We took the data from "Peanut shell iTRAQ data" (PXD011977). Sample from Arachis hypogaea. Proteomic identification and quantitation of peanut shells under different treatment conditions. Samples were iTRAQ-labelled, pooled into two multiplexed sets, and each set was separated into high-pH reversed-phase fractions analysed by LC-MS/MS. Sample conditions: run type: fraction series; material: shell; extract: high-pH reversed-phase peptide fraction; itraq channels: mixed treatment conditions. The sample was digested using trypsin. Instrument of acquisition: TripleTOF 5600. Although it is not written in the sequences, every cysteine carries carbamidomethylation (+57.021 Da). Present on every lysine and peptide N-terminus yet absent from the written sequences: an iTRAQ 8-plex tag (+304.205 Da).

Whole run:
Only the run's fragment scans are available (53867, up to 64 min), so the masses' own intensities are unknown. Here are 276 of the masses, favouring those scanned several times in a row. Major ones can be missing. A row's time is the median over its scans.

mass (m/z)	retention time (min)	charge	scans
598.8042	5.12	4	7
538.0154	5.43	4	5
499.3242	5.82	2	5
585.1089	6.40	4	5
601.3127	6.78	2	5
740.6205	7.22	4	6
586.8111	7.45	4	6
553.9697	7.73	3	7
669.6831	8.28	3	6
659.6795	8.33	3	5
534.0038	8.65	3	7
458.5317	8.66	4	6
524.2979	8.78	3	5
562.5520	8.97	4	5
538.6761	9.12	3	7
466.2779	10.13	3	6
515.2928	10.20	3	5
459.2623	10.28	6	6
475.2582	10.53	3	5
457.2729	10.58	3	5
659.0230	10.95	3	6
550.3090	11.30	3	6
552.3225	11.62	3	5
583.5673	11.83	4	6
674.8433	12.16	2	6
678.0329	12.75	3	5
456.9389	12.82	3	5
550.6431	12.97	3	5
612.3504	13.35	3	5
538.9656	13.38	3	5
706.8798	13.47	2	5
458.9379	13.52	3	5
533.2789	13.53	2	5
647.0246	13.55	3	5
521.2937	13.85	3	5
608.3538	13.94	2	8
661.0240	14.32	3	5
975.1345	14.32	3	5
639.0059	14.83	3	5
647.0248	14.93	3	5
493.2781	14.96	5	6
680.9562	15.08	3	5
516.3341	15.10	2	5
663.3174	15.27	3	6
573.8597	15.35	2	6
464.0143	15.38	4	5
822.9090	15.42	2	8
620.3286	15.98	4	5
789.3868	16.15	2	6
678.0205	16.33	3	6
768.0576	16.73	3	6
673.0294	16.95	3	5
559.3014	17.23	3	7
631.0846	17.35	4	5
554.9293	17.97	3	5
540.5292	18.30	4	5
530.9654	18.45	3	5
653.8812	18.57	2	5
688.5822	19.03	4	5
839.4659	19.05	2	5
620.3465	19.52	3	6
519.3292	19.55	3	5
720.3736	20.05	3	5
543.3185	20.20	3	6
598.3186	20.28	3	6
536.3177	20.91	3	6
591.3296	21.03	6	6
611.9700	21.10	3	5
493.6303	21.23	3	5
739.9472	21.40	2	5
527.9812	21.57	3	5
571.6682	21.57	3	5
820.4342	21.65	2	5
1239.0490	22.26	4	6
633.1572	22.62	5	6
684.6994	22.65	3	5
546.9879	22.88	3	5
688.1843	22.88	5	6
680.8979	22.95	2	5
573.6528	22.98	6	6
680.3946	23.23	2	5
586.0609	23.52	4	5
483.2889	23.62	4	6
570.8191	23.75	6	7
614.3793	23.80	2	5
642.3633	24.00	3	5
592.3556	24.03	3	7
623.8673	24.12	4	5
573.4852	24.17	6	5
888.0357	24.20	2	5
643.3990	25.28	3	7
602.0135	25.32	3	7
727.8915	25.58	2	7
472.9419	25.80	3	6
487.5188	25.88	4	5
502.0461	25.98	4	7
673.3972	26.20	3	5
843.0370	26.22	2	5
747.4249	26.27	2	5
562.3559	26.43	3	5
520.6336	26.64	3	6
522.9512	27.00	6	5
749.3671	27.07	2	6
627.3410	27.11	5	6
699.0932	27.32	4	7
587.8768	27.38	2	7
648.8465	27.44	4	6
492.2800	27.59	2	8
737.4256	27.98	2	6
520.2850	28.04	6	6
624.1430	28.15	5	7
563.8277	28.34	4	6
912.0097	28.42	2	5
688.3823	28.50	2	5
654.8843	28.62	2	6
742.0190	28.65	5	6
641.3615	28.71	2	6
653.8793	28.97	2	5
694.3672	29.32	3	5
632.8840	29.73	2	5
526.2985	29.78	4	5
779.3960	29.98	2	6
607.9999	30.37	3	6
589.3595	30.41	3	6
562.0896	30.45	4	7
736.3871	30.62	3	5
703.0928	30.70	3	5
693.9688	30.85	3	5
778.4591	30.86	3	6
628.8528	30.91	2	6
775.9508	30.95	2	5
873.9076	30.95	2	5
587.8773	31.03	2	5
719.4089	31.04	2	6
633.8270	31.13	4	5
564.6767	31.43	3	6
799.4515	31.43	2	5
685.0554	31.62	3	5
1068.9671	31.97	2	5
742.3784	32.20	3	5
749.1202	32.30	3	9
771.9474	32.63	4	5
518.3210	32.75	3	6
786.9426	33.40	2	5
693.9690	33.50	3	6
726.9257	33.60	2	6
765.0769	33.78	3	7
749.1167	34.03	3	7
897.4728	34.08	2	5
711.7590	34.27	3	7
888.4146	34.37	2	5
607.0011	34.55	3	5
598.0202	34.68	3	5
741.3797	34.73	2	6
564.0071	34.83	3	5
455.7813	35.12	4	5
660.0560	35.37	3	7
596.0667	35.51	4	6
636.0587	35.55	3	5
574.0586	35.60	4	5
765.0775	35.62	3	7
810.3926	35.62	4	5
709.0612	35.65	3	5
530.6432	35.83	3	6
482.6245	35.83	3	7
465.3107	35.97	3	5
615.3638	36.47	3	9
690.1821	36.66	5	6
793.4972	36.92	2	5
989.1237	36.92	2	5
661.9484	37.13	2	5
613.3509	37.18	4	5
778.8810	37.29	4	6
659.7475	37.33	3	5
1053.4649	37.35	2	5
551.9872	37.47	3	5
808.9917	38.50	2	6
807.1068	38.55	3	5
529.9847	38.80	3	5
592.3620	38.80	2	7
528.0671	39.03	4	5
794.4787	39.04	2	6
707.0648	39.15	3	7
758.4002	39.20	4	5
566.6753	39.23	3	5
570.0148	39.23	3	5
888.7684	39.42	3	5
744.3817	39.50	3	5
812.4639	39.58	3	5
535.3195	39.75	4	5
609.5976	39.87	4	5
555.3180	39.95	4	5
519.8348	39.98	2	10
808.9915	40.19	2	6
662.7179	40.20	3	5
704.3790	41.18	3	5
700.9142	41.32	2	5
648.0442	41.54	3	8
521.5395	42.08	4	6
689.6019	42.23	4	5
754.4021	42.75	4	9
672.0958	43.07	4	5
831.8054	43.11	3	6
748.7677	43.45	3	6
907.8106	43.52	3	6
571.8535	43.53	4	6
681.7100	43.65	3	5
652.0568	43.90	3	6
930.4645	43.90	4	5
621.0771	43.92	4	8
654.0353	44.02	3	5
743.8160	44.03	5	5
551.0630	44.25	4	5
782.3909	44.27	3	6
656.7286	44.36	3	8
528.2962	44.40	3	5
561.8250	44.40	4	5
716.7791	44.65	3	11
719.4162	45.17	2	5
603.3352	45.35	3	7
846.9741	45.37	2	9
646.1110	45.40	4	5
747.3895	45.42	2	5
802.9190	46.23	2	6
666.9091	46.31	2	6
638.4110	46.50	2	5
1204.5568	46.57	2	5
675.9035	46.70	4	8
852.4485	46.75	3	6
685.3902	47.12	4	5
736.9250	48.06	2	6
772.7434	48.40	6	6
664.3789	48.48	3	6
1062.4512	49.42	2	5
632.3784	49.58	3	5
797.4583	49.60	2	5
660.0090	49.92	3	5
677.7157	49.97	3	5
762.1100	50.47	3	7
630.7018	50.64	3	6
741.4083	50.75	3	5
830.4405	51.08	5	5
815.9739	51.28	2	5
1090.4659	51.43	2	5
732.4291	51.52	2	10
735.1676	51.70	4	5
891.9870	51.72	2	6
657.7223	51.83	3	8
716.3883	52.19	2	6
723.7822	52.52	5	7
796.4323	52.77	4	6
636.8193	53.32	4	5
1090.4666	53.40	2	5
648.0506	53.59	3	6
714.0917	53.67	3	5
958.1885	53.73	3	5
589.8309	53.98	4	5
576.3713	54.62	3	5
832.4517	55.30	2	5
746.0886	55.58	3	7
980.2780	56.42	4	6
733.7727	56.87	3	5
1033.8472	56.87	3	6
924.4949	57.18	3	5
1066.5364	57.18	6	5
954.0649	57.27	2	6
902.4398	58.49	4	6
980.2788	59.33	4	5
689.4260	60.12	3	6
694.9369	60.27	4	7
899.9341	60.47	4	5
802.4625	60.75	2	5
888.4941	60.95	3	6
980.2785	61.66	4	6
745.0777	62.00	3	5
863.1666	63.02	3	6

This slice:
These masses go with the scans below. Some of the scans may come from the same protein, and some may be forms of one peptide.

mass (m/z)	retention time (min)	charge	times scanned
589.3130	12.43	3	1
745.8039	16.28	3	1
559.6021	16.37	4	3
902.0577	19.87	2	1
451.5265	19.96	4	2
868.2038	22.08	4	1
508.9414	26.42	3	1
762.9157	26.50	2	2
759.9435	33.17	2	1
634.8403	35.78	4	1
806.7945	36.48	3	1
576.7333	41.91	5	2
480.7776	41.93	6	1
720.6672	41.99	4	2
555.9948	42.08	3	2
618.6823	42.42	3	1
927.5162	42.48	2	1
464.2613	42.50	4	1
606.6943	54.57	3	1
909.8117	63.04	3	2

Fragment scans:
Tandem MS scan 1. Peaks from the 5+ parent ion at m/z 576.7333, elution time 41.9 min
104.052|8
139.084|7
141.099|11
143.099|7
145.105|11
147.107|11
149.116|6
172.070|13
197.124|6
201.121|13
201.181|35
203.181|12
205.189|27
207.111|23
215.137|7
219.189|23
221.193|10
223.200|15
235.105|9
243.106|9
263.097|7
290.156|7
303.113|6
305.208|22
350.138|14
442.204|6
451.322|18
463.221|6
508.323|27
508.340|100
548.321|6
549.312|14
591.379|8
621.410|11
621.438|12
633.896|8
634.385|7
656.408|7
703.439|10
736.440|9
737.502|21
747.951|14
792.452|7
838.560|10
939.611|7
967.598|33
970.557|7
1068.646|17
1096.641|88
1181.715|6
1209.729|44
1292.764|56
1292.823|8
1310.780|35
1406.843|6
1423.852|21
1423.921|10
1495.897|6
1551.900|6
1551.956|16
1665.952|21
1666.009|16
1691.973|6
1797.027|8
Peptide: KTEEITLAGNMLSFDIGK
Certainty: high, 99%
Protein: Leucine-rich repeat-containing N-terminal plant-type domain-containing protein (Ahy_A03g010486, A0A445DM99)
Labelled peaks: imm M (104.05), internal-GN (172.07), internal-LS (201.12), internal-SF-CO (207.11), internal-IT (215.14), internal-SF (235.11), internal-GNM (303.11), y1 (451.32), internal-LSFD (463.22), y2 (508.34), b7-H2O++ (703.44), y4 (736.44), b1 (737.50), b8++ (747.95), b2 (838.56), a3 (939.61), b3 (967.60), y6 (970.56), a4 (1068.65), b4 (1096.64), b5 (1209.73), b6-H2O (1292.76), b6 (1310.78), b7-NH3 (1406.84), b7 (1423.85), b9 (1551.90), b10 (1665.95), b11 (1797.03)

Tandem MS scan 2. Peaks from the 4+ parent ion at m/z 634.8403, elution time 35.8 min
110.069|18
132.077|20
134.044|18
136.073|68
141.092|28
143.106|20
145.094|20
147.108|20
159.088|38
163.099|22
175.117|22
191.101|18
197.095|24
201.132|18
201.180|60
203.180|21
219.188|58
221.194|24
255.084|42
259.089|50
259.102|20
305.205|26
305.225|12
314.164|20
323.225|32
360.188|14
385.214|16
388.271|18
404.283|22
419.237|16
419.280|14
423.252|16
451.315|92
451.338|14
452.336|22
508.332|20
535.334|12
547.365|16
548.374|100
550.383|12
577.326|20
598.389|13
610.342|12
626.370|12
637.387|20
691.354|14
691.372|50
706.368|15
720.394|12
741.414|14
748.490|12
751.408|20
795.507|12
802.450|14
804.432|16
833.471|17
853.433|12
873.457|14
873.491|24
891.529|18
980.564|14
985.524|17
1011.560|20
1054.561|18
Peptide: GTNNLSYVGGDMFQSIPK
Certainty: fairly high, 90%
Protein: isoflavone 7-O-methyltransferase (Ahy_Scaffold8g108560, A0A444WNI1)
Labelled peaks: y1 (451.32), y2 (548.37), b3 (577.33), b4 (691.37), y4 (748.49), b7 (1054.56)

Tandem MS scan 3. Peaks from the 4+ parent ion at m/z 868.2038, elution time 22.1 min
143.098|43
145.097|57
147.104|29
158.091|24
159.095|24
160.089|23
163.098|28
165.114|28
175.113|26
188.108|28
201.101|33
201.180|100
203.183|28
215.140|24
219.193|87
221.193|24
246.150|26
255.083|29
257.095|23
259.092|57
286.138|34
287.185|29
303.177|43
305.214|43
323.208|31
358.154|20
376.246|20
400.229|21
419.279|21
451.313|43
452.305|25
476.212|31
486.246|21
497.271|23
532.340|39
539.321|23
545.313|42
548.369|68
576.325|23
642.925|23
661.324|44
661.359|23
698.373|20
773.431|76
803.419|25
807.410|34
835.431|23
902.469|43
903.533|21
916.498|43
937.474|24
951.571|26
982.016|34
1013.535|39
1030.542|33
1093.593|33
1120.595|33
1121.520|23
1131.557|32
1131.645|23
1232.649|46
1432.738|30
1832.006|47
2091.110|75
Peptide: KKDSDDDDMQFTTQELDEIQR
Certainty: fairly high, 90%
Protein: DNA replication licensing factor MCM6 (Ahy_A04g020726, A0A445DID9)
Labelled peaks: y1-NH3 (158.09), y2 (303.18), whole tag (305.21), y4 (545.31), b3++ (642.93), y7 (902.47), b8++ (916.50), b16+++ (937.47), b9++ (982.02), y9 (1131.56), b8 (1832.01), b10 (2091.11)

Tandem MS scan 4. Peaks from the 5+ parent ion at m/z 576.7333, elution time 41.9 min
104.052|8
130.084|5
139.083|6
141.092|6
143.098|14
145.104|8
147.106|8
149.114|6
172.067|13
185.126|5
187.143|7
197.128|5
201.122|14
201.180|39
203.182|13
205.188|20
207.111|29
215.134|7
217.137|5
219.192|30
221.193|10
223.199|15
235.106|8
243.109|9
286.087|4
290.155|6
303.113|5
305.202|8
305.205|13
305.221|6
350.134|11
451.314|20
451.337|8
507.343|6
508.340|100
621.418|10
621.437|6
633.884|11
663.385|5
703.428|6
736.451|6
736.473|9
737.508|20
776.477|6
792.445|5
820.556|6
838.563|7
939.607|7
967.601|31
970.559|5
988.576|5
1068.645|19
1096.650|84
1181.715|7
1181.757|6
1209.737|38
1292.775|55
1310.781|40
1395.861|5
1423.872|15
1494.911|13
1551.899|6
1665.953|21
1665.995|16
Same precursor as scan 1 and at about the same time. Shared peaks include scan 1's b6, b7, b9, b10, y1, y2, y4 and y6.
Peptide: KTEEITLAGNMLSFDIGK
Certainty: high, 99%
Protein: Leucine-rich repeat-containing N-terminal plant-type domain-containing protein (Ahy_A03g010486, A0A445DM99)
Labelled peaks: imm M (104.05), internal-AGN (243.11), internal-GNM (303.11), internal-SFD (350.13), y1 (451.31), y2 (508.34), y3 (621.42), b7-H2O++ (703.43), y4 (736.45), b1 (737.51), b9++ (776.48), b2-H2O (820.56), b2 (838.56), a3 (939.61), b3 (967.60), y6 (970.56), b4 (1096.65), b5 (1209.74), b6-H2O (1292.78), b6 (1310.78), a7 (1395.86), b7 (1423.87), b8 (1494.91), b9 (1551.90), b10 (1665.95)

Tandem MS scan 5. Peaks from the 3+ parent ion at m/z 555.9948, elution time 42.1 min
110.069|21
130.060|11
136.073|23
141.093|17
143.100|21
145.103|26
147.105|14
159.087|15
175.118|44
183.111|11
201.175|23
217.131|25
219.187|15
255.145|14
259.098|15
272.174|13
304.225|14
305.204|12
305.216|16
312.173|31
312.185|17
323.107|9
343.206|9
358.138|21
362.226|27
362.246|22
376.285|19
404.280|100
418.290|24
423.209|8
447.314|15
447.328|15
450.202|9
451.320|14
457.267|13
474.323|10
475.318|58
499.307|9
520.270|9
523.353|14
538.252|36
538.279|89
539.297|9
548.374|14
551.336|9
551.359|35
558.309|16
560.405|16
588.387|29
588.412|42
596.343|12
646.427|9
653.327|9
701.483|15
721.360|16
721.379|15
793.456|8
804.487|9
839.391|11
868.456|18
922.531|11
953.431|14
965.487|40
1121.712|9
Peptide: GLLLPFYTNAPR
Certainty: high, 99%
Protein: Cupin type-1 domain-containing protein (Ahy_B02g060147, A0A445AI08)
Labelled peaks: imm Y (136.07), y1 (175.12), y2-NH3 (255.15), y2 (272.17), y3 (343.21), a2 (447.33), b2 (475.32), y5 (558.31), a3 (560.41), b3 (588.41), b4 (701.48), y6 (721.36), y8 (965.49)

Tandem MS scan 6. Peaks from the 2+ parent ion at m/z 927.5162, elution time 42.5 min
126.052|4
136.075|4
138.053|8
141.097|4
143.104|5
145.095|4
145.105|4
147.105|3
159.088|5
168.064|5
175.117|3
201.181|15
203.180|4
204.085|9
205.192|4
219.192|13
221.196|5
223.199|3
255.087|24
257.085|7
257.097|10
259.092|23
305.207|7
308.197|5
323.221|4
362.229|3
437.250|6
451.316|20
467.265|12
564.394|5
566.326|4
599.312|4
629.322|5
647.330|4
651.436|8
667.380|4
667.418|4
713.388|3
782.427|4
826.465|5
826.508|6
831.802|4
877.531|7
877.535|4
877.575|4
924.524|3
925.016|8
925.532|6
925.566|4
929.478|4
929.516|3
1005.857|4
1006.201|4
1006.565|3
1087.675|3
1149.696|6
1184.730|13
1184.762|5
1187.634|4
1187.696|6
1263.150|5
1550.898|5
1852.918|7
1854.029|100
Peptide: GFGFIVFDSEK
Certainty: fairly high, 90%
Protein: RRM domain-containing protein (Ahy_A03g015604, A0A445E108)
Labelled peaks: b1 (362.23), y1 (451.32), b3 (566.33), y3 (667.38), b4 (713.39), y4 (782.43), b5 (826.47), b6 (925.53), y5 (929.48), b8 (1187.63)

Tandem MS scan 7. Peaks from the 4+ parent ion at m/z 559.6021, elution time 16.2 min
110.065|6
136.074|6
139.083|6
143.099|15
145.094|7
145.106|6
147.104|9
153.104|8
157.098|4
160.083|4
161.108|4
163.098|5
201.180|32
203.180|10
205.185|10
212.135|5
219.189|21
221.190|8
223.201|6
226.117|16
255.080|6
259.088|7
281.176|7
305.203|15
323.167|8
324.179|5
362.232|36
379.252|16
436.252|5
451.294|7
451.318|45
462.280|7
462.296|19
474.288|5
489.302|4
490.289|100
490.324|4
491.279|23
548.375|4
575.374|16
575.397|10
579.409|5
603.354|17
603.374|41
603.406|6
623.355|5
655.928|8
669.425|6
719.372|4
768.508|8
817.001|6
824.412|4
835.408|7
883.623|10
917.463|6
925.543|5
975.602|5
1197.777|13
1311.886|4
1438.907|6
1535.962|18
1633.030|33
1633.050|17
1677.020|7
Peptide: GQIPPQISNLKK
Certainty: high, 99%
Protein: Leucine-rich repeat-containing N-terminal plant-type domain-containing protein (Ahy_A03g010486, A0A445DM99)
Labelled peaks: internal-PQ (226.12), b1 (362.23), internal-QIPP (436.25), y1 (451.32), a2 (462.30), b2 (490.29), a3 (575.37), b3 (603.37), y6++ (655.93), y9++ (817.00), y2 (883.62), b6 (925.54), y5 (1197.78), y7 (1438.91), y8 (1535.96), y9 (1633.03)

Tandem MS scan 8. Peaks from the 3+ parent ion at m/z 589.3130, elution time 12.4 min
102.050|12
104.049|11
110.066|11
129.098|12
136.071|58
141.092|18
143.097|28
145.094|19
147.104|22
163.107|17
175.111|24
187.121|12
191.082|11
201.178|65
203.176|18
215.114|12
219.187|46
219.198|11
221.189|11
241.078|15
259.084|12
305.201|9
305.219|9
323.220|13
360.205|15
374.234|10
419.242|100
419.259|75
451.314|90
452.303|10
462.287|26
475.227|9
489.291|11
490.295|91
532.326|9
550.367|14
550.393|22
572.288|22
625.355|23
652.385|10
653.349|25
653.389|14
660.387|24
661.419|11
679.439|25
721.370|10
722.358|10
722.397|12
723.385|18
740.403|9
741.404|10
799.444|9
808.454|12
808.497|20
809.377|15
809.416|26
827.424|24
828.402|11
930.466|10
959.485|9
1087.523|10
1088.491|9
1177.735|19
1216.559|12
Peptide: NAYSSMEEVK
Certainty: high, 99%
Protein: DNA replication licensing factor MCM6 (Ahy_A04g020726, A0A445DID9)
Labelled peaks: b1 (419.26), y1 (451.31), b2 (490.30), y2 (550.39), a3 (625.36), b3 (653.35), y3-H2O (661.42), y3 (679.44), b4-H2O (722.40), b4 (740.40), b5-H2O (809.42), b5 (827.42), b7 (1087.52), b8 (1216.56)

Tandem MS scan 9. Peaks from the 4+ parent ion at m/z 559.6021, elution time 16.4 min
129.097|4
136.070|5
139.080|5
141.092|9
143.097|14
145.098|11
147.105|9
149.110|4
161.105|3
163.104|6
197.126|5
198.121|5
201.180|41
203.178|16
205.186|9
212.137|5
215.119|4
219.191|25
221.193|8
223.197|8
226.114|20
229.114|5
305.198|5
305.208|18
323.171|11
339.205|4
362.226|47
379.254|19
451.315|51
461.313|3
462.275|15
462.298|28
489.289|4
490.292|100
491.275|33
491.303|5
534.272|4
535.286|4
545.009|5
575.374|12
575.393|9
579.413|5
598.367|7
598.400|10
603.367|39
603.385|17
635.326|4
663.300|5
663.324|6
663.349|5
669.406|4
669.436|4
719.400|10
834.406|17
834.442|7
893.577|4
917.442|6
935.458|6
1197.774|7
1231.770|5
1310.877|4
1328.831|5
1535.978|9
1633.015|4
The same precursor as scan 7 and at about the same time. Recurring here: scan 7's b2, b3, y1, y5, y8 and y9.
Peptide: GQIPPQISNLKK
Certainty: high, 99%
Protein: Leucine-rich repeat-containing N-terminal plant-type domain-containing protein (Ahy_A03g010486, A0A445DM99)
Labelled peaks: internal-PPQ (323.17), y1 (451.32), a2 (462.30), b2 (490.29), y9+++ (545.01), a3 (575.37), b3 (603.39), y5 (1197.77), y6 (1310.88), y8 (1535.98), y9 (1633.02)

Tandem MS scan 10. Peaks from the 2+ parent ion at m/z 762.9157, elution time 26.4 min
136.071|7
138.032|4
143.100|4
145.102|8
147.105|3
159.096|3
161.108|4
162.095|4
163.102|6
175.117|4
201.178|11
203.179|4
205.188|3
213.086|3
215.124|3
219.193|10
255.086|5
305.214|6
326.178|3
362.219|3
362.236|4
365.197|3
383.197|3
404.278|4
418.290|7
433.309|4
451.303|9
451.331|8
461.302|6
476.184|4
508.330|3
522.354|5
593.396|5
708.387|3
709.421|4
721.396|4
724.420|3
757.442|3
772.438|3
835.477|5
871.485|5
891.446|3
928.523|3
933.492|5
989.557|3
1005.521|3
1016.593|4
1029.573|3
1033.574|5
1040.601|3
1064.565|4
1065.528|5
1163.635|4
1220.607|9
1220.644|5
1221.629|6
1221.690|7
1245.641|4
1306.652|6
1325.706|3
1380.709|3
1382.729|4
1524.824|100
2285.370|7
Peptide: GVMEIVVTGCR
Certainty: fairly high, 90%
Protein: Cupin type-1 domain-containing protein (Ahy_B02g060147, A0A445AI08)
Labelled peaks: y1 (175.12), whole tag (305.21), b1 (362.24), a2 (433.31), b2 (461.30), y4-NH3 (476.18), b4 (721.40), y8 (933.49), precursor (1524.82)

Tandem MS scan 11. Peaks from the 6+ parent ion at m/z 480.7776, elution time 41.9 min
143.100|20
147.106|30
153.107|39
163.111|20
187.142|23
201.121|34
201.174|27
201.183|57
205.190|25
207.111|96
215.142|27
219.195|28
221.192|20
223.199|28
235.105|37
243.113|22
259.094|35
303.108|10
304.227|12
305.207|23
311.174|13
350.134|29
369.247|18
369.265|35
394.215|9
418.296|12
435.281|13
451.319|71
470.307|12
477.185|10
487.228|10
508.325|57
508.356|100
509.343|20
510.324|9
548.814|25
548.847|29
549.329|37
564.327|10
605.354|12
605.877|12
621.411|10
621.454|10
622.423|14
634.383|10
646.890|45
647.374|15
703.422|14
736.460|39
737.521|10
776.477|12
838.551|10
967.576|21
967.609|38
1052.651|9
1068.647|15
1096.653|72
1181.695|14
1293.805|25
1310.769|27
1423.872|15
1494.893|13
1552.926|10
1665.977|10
Same neutral mass as scan 1, at another charge and at about the same time. Shared peaks include scan 1's b2, b3, b4, b6, b7, b10 and y1.
Peptide: KTEEITLAGNMLSFDIGK
Certainty: high, 99%
Protein: Leucine-rich repeat-containing N-terminal plant-type domain-containing protein (Ahy_A03g010486, A0A445DM99)
Labelled peaks: internal-AGN (243.11), internal-SFD (350.13), b1++ (369.27), y1 (451.32), y3 (621.41), b6-H2O++ (646.89), b6-NH3++ (647.37), b7-H2O++ (703.42), y4 (736.46), b1 (737.52), b9++ (776.48), b2 (838.55), b3 (967.61), b4 (1096.65), b6 (1310.77), b7 (1423.87), b8 (1494.89), b10 (1665.98)

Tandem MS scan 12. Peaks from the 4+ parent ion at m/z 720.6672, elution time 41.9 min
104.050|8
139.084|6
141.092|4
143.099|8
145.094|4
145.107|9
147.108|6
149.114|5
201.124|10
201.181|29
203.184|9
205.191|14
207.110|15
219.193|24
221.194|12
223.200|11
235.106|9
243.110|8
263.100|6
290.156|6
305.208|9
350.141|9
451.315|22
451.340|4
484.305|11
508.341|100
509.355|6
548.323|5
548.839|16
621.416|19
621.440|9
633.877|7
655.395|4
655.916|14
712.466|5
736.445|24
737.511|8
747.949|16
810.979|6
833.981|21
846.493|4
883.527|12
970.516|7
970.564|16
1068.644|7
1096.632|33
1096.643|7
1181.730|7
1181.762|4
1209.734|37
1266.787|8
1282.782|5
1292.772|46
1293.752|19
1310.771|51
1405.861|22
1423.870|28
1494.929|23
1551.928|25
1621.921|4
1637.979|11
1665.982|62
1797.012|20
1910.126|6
Same neutral mass as scan 1, in a different charge state and at about the same time. The peaks in common include scan 1's b8++, b9, b10, b11, y1, y2, y4 and y6.
Peptide: KTEEITLAGNMLSFDIGK
Certainty: high, 99%
Protein: Leucine-rich repeat-containing N-terminal plant-type domain-containing protein (Ahy_A03g010486, A0A445DM99)
Labelled peaks: imm M (104.05), internal-LS (201.12), internal-SF (235.11), internal-AGN (243.11), y1 (451.32), b3++ (484.31), y2 (508.34), y3 (621.42), y4 (736.45), b1 (737.51), b8++ (747.95), y5 (883.53), y6 (970.56), b4 (1096.64), a5 (1181.73), b5 (1209.73), a6 (1282.78), b6-H2O (1292.77), b6-NH3 (1293.75), b6 (1310.77), b7-H2O (1405.86), b7 (1423.87), b9 (1551.93), a10 (1637.98), b10 (1665.98), b11 (1797.01)

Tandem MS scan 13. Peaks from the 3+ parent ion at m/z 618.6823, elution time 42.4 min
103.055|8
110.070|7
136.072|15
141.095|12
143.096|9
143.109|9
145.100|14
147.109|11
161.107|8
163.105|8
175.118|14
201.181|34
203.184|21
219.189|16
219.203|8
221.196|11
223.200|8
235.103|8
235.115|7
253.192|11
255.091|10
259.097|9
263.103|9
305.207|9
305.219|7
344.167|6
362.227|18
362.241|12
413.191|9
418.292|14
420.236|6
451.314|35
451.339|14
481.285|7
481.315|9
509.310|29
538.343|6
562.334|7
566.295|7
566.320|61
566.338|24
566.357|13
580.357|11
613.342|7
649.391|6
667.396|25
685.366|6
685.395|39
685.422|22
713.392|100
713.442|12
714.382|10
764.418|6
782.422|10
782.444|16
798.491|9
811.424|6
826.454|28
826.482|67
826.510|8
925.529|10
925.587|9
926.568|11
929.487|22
Same neutral mass as scan 6, at another charge and at about the same time. The peaks in common include scan 6's b3, b4, b5, b6, y1, y3, y4 and y5.
Peptide: GFGFIVFDSEK
Certainty: high, 99%
Protein: RRM domain-containing protein (Ahy_A03g015604, A0A445E108)
Labelled peaks: internal-FD (263.10), b1 (362.24), y1 (451.31), a2 (481.32), b2 (509.31), b3 (566.32), y2 (580.36), y3-H2O (649.39), y3 (667.40), a4 (685.40), b4 (713.39), y4-H2O (764.42), y4 (782.42), b5 (826.48), b6 (925.53), y5 (929.49)

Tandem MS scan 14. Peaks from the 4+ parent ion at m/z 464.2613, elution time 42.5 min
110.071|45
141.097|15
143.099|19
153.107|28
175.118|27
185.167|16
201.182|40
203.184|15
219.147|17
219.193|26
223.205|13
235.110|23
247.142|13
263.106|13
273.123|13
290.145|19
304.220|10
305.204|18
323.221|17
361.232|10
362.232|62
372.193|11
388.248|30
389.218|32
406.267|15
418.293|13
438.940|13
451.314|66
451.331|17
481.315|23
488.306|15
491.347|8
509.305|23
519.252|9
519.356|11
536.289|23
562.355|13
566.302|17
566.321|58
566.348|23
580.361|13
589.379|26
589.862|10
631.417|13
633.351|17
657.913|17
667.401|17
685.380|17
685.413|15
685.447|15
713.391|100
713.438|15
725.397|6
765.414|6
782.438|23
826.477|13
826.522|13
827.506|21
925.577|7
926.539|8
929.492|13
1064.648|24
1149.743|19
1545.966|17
Same neutral mass as scan 6, at another charge and at about the same time. Recurring here: scan 6's b1, b3, b4, b5, y1 and y5.
Peptide: GFGFIVFDSEK
Certainty: high, 99%
Protein: RRM domain-containing protein (Ahy_A03g015604, A0A445E108)
Labelled peaks: b1 (362.23), y1 (451.31), a2 (481.32), b2 (509.31), y2-H2O (562.36), b3 (566.32), y2 (580.36), y3 (667.40), b4 (713.39), b5 (826.48), y5 (929.49)

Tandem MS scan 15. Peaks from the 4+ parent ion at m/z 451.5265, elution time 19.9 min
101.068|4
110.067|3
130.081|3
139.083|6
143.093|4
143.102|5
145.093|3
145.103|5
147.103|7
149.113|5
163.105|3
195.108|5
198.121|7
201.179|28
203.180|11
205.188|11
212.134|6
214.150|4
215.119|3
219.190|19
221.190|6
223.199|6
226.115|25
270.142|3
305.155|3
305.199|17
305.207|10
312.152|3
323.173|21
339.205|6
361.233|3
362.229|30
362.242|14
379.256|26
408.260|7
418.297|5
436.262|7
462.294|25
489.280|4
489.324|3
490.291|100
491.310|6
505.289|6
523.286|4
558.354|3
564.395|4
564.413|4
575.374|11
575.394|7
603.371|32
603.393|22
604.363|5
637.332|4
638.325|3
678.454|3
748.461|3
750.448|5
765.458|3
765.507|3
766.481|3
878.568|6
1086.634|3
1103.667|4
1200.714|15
Relative to scan 7, this peptide measures about 432.30 Da lighter. Recurring here: that scan's b1, b2 and b3. Shifted by that mass: scan 7's y5 to 765.46 (y4 here), y8 to 1103.67 (y7 here), y9 to 1200.71 (y8 here).
Peptide: GQIPPQISNLK
Certainty: high, 99%
Protein: Leucine-rich repeat-containing N-terminal plant-type domain-containing protein (Ahy_A03g010486, A0A445DM99)
Labelled peaks: b1 (362.23), a2 (462.29), b2 (490.29), internal-PPQIS (523.29), y2 (564.40), a3 (575.37), b3 (603.37), y3 (678.45), y4-NH3 (748.46), y4 (765.46), y5 (878.57), y7-NH3 (1086.63), y7 (1103.67), y8 (1200.71)

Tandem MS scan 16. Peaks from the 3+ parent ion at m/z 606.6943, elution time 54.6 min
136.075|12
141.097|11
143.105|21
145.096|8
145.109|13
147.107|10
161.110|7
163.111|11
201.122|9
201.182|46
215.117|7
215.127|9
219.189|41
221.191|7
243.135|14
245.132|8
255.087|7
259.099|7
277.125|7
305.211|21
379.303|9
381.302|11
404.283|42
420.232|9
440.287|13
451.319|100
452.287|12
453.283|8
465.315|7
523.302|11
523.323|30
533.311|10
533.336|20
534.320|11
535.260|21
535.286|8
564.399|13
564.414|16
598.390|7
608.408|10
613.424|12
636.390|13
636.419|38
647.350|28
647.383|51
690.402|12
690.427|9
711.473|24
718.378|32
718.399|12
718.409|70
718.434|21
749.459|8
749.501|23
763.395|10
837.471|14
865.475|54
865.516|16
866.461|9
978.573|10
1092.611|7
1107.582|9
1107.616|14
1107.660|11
Peptide: VENAFLEFLK
Certainty: high, 99%
Protein: DNA replication licensing factor MCM6 (Ahy_A04g020726, A0A445DID9)
Labelled peaks: b1 (404.28), y1 (451.32), y2 (564.40), y3 (711.47), b4 (718.40), b5 (865.48), b6 (978.57), b7 (1107.62)

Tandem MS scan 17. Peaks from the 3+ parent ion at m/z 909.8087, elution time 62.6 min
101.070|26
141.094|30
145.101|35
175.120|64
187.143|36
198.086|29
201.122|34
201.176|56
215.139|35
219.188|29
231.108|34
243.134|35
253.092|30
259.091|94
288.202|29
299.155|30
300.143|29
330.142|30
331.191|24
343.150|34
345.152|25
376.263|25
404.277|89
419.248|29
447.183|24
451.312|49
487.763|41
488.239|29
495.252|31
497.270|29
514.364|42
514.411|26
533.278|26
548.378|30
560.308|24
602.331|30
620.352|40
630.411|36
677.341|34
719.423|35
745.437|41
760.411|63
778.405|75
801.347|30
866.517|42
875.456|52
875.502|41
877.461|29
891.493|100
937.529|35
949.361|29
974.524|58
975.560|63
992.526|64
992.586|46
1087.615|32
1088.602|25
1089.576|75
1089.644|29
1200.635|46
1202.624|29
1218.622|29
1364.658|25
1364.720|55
Peptide: NNSGTLTLEEFQDVMDDILLR
Certainty: low, 50%
Could also be: NNSGTLTIEEFQDVMDDILLR [low, 50%]
The sequence fits with Ile and with Leu.
Protein: NADH:ubiquinone reductase (non-electrogenic) (Ahy_B03g066936, A0A445A5B6)
Labelled peaks (first sequence): imm Q (101.07), y1 (175.12), y2 (288.20), b1 (419.25), y8++ (487.76), y4 (514.36), b3-H2O (602.33), b4 (677.34), b5 (778.41), y7 (875.46), b6 (891.49), y8 (974.52), b7 (992.53), b8-H2O (1087.62), b8-NH3 (1088.60), y9 (1089.58), y11 (1364.66)

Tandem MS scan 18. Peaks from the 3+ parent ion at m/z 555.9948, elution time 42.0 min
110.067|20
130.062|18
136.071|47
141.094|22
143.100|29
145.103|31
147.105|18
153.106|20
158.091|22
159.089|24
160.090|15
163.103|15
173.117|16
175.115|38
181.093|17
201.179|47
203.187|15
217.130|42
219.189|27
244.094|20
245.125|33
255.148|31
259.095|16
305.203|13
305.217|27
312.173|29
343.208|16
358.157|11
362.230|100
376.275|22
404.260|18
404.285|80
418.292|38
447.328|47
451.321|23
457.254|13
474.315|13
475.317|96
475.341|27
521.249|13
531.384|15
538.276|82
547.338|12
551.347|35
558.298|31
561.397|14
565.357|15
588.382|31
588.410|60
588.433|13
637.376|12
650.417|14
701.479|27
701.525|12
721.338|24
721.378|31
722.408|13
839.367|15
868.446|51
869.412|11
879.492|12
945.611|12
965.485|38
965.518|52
Same precursor as scan 5 and at about the same time. The peaks in common include scan 5's b2, b3, b4, y3, y5 and y8.
Peptide: GLLLPFYTNAPR
Certainty: high, 99%
Protein: Cupin type-1 domain-containing protein (Ahy_B02g060147, A0A445AI08)
Labelled peaks: y1-NH3 (158.09), y2-NH3 (255.15), y3 (343.21), b1 (362.23), a2 (447.33), y4 (457.25), b2 (475.32), y5 (558.30), b3 (588.41), b4 (701.48), y7 (868.45), b6 (945.61), y8 (965.49)

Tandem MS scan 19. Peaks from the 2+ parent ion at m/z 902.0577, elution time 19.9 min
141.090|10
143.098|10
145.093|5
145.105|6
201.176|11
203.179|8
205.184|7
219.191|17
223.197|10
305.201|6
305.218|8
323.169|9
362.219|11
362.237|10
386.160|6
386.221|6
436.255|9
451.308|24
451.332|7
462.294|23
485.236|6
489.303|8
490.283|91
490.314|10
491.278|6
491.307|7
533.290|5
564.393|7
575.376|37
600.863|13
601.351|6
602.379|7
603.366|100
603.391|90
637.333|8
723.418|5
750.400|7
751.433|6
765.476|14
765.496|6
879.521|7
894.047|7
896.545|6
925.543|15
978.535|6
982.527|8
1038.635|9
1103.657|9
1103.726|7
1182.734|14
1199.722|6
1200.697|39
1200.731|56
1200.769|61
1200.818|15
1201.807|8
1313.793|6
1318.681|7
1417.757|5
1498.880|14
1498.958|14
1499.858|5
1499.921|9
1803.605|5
The same neutral mass as scan 15, at another charge and at about the same time. Shared peaks include scan 15's b1, b2, b3, y2, y4, y7 and y8.
Peptide: GQIPPQISNLK
Certainty: high, 99%
Protein: Leucine-rich repeat-containing N-terminal plant-type domain-containing protein (Ahy_A03g010486, A0A445DM99)
Labelled peaks: internal-PPQ (323.17), b1 (362.24), internal-QIPP (436.26), y1 (451.31), a2 (462.29), b2 (490.28), y2 (564.39), a3 (575.38), y8++ (600.86), b3 (603.37), y4 (765.48), b6 (925.54), b7 (1038.64), y7 (1103.66), y8-H2O (1182.73), y8 (1200.73), y9 (1313.79)

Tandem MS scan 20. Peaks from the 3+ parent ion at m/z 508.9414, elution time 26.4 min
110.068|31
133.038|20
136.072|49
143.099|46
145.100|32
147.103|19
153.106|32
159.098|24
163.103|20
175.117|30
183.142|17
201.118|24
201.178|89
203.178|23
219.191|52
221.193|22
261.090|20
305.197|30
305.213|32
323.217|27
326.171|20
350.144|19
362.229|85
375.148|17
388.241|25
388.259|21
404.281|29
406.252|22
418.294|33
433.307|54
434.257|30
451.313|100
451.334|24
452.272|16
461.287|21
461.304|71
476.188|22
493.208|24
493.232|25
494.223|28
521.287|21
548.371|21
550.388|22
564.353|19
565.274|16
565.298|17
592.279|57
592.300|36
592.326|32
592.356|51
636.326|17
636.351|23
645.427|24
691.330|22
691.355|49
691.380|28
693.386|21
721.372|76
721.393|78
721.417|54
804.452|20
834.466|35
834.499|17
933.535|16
Same neutral mass as scan 10, in a different charge state and at about the same time. The peaks in common include that scan's b1, b2, b4 and y1.
Peptide: GVMEIVVTGCR
Certainty: high, 98%
Protein: Cupin type-1 domain-containing protein (Ahy_B02g060147, A0A445AI08)
Labelled peaks: y1 (175.12), whole tag (305.21), b1 (362.23), y3-NH3 (375.15), a2 (433.31), b2 (461.30), y4-NH3 (476.19), a3 (564.35), y5 (592.28), y6 (691.36), a4 (693.39), b4 (721.39), y7 (804.45), b5 (834.47), b6 (933.54)

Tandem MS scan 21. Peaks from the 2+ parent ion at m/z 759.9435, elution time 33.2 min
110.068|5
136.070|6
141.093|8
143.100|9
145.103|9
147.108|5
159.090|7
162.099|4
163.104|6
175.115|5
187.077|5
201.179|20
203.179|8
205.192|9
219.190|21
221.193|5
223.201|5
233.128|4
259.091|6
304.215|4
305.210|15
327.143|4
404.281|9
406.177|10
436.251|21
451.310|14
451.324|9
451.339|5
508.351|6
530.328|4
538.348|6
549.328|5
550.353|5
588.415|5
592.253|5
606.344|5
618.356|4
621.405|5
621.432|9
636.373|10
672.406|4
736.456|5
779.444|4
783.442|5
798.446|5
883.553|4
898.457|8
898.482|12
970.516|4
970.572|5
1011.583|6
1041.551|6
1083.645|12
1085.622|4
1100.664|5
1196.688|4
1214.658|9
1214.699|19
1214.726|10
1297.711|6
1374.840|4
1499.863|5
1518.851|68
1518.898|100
Relative to scan 1, this peptide measures about 1360.76 Da lighter. Recurring here: scan 1's y1, y2, y4 and y6.
Peptide: MLSFDIGK
Certainty: medium, 75%
Protein: Leucine-rich repeat-containing N-terminal plant-type domain-containing protein (Ahy_A03g010486, A0A445DM99), if the peptide is right
Labelled peaks: b1 (436.25), y1 (451.32), y2 (508.35), b2 (549.33), b3-H2O (618.36), y3 (621.43), b3 (636.37), y4 (736.46), b4 (783.44), b5 (898.46), y6 (970.57), y7 (1083.65), precursor (1518.90)

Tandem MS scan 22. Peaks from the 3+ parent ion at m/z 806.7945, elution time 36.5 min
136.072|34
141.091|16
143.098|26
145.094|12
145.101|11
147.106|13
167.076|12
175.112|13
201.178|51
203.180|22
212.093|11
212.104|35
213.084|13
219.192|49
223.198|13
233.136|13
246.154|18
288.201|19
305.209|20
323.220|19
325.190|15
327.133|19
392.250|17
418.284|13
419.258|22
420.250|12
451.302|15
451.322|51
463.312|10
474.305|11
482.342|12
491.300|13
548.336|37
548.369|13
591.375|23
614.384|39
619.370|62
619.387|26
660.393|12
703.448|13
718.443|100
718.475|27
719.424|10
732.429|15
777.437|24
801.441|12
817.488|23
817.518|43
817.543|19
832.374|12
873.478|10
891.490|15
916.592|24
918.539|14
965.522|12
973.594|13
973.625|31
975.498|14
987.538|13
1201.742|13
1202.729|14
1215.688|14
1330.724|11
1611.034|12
Peptide: SVGAVVVGIDPNINYYK selected as M+2
Certainty: fairly high, 85%
Could also be: SVGAVVVGIDPN[+0.9840]INYYK selected as M+1 [very low, 10%]
Either deamidation, or the instrument picked a heavier isotope.
Protein: Phosphoglycolate phosphatase (Ahy_A04g021029, A0A445DJ24)
Labelled peaks (first sequence): internal-PNI (325.19), internal-DPN (327.13), b1 (392.25), y1 (451.32), a2 (463.31), b3 (548.34), a4 (591.38), y2 (614.38), b4 (619.37), b5 (718.44), y3 (777.44), b6 (817.52), y4-H2O (873.48), y4 (891.49), b7 (916.59), b8 (973.59), y5-NH3 (987.54), y7 (1215.69)

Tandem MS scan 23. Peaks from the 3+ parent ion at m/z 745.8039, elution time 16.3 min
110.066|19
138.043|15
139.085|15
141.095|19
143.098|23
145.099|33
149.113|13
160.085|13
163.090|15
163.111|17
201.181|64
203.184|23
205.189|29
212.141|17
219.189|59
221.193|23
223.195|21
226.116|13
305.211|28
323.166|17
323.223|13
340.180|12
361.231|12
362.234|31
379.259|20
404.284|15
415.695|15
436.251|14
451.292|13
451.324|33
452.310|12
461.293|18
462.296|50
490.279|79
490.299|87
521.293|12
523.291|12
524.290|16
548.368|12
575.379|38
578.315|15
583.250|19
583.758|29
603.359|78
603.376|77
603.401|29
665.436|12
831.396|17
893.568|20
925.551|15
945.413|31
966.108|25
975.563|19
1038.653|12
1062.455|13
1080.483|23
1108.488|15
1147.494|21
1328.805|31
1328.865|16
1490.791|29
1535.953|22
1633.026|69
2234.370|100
Same neutral mass as scan 7, in a different charge state and at about the same time. Shared peaks include scan 7's b1, b2, b3, b6, y1, y8 and y9.
Peptide: GQIPPQISNLKK
Certainty: high, 98%
Protein: Leucine-rich repeat-containing N-terminal plant-type domain-containing protein (Ahy_A03g010486, A0A445DM99)
Labelled peaks: whole tag (305.21), b1 (362.23), y1 (451.32), a2 (462.30), b2 (490.30), internal-PPQIS (523.29), a3 (575.38), b3 (603.38), b6 (925.55), y8 (1535.95), y9 (1633.03)

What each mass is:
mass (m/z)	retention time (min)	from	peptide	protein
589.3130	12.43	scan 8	NAYSSMEEVK	DNA replication licensing factor MCM6 (A0A445DID9)
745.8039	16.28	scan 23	GQIPPQISNLKK	Leucine-rich repeat-containing N-terminal plant-type domain-containing protein (A0A445DM99)
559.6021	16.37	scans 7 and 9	GQIPPQISNLKK	Leucine-rich repeat-containing N-terminal plant-type domain-containing protein (A0A445DM99)
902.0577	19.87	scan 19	GQIPPQISNLK	Leucine-rich repeat-containing N-terminal plant-type domain-containing protein (A0A445DM99)
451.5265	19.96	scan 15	GQIPPQISNLK	Leucine-rich repeat-containing N-terminal plant-type domain-containing protein (A0A445DM99)
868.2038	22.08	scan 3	KKDSDDDDMQFTTQELDEIQR	DNA replication licensing factor MCM6 (A0A445DID9)
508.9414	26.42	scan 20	GVMEIVVTGCR	Cupin type-1 domain-containing protein (A0A445AI08)
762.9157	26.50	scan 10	GVMEIVVTGCR	Cupin type-1 domain-containing protein (A0A445AI08)
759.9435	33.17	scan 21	MLSFDIGK (uncertain)	Leucine-rich repeat-containing N-terminal plant-type domain-containing protein (A0A445DM99), if the peptide is right
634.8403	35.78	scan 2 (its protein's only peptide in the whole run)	GTNNLSYVGGDMFQSIPK	isoflavone 7-O-methyltransferase (A0A444WNI1) (rests on one peptide)
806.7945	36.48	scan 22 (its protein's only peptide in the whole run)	SVGAVVVGIDPNINYYK selected as M+2	Phosphoglycolate phosphatase (A0A445DJ24) (rests on one peptide)
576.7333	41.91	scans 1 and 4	KTEEITLAGNMLSFDIGK	Leucine-rich repeat-containing N-terminal plant-type domain-containing protein (A0A445DM99)
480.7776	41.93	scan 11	KTEEITLAGNMLSFDIGK	Leucine-rich repeat-containing N-terminal plant-type domain-containing protein (A0A445DM99)
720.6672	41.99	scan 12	KTEEITLAGNMLSFDIGK	Leucine-rich repeat-containing N-terminal plant-type domain-containing protein (A0A445DM99)
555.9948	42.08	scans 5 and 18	GLLLPFYTNAPR	Cupin type-1 domain-containing protein (A0A445AI08)
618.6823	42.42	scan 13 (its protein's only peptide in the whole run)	GFGFIVFDSEK	RRM domain-containing protein (A0A445E108) (rests on one peptide)
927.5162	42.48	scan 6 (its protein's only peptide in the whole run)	GFGFIVFDSEK	RRM domain-containing protein (A0A445E108) (rests on one peptide)
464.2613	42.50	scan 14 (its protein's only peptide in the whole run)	GFGFIVFDSEK	RRM domain-containing protein (A0A445E108) (rests on one peptide)
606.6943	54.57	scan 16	VENAFLEFLK	DNA replication licensing factor MCM6 (A0A445DID9)
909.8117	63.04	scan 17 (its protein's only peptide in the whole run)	NNSGTLTLEEFQDVMDDILLR (I or L uncertain)	NADH:ubiquinone reductase (non-electrogenic) (A0A445A5B6) (rests on one peptide)

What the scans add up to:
- Scans 1, 4, 7, 9, 11, 12, 15, 19 and 23: 3 peptides of Leucine-rich repeat-containing N-terminal plant-type domain-containing protein (Ahy_A03g010486, A0A445DM99). These scans cover residues 116-127 and 248-265 of its 342 residues. Scan 21 may belong here too.
- Scans 3, 8 and 16: 3 peptides of DNA replication licensing factor MCM6 (Ahy_A04g020726, A0A445DID9). These scans cover residues 16-25, 316-336 and 771-780 of its 835 residues.
- Scans 5, 10, 18 and 20: 2 peptides of Cupin type-1 domain-containing protein (Ahy_B02g060147, A0A445AI08). These scans cover residues 81-92 and 101-111 of its 459 residues.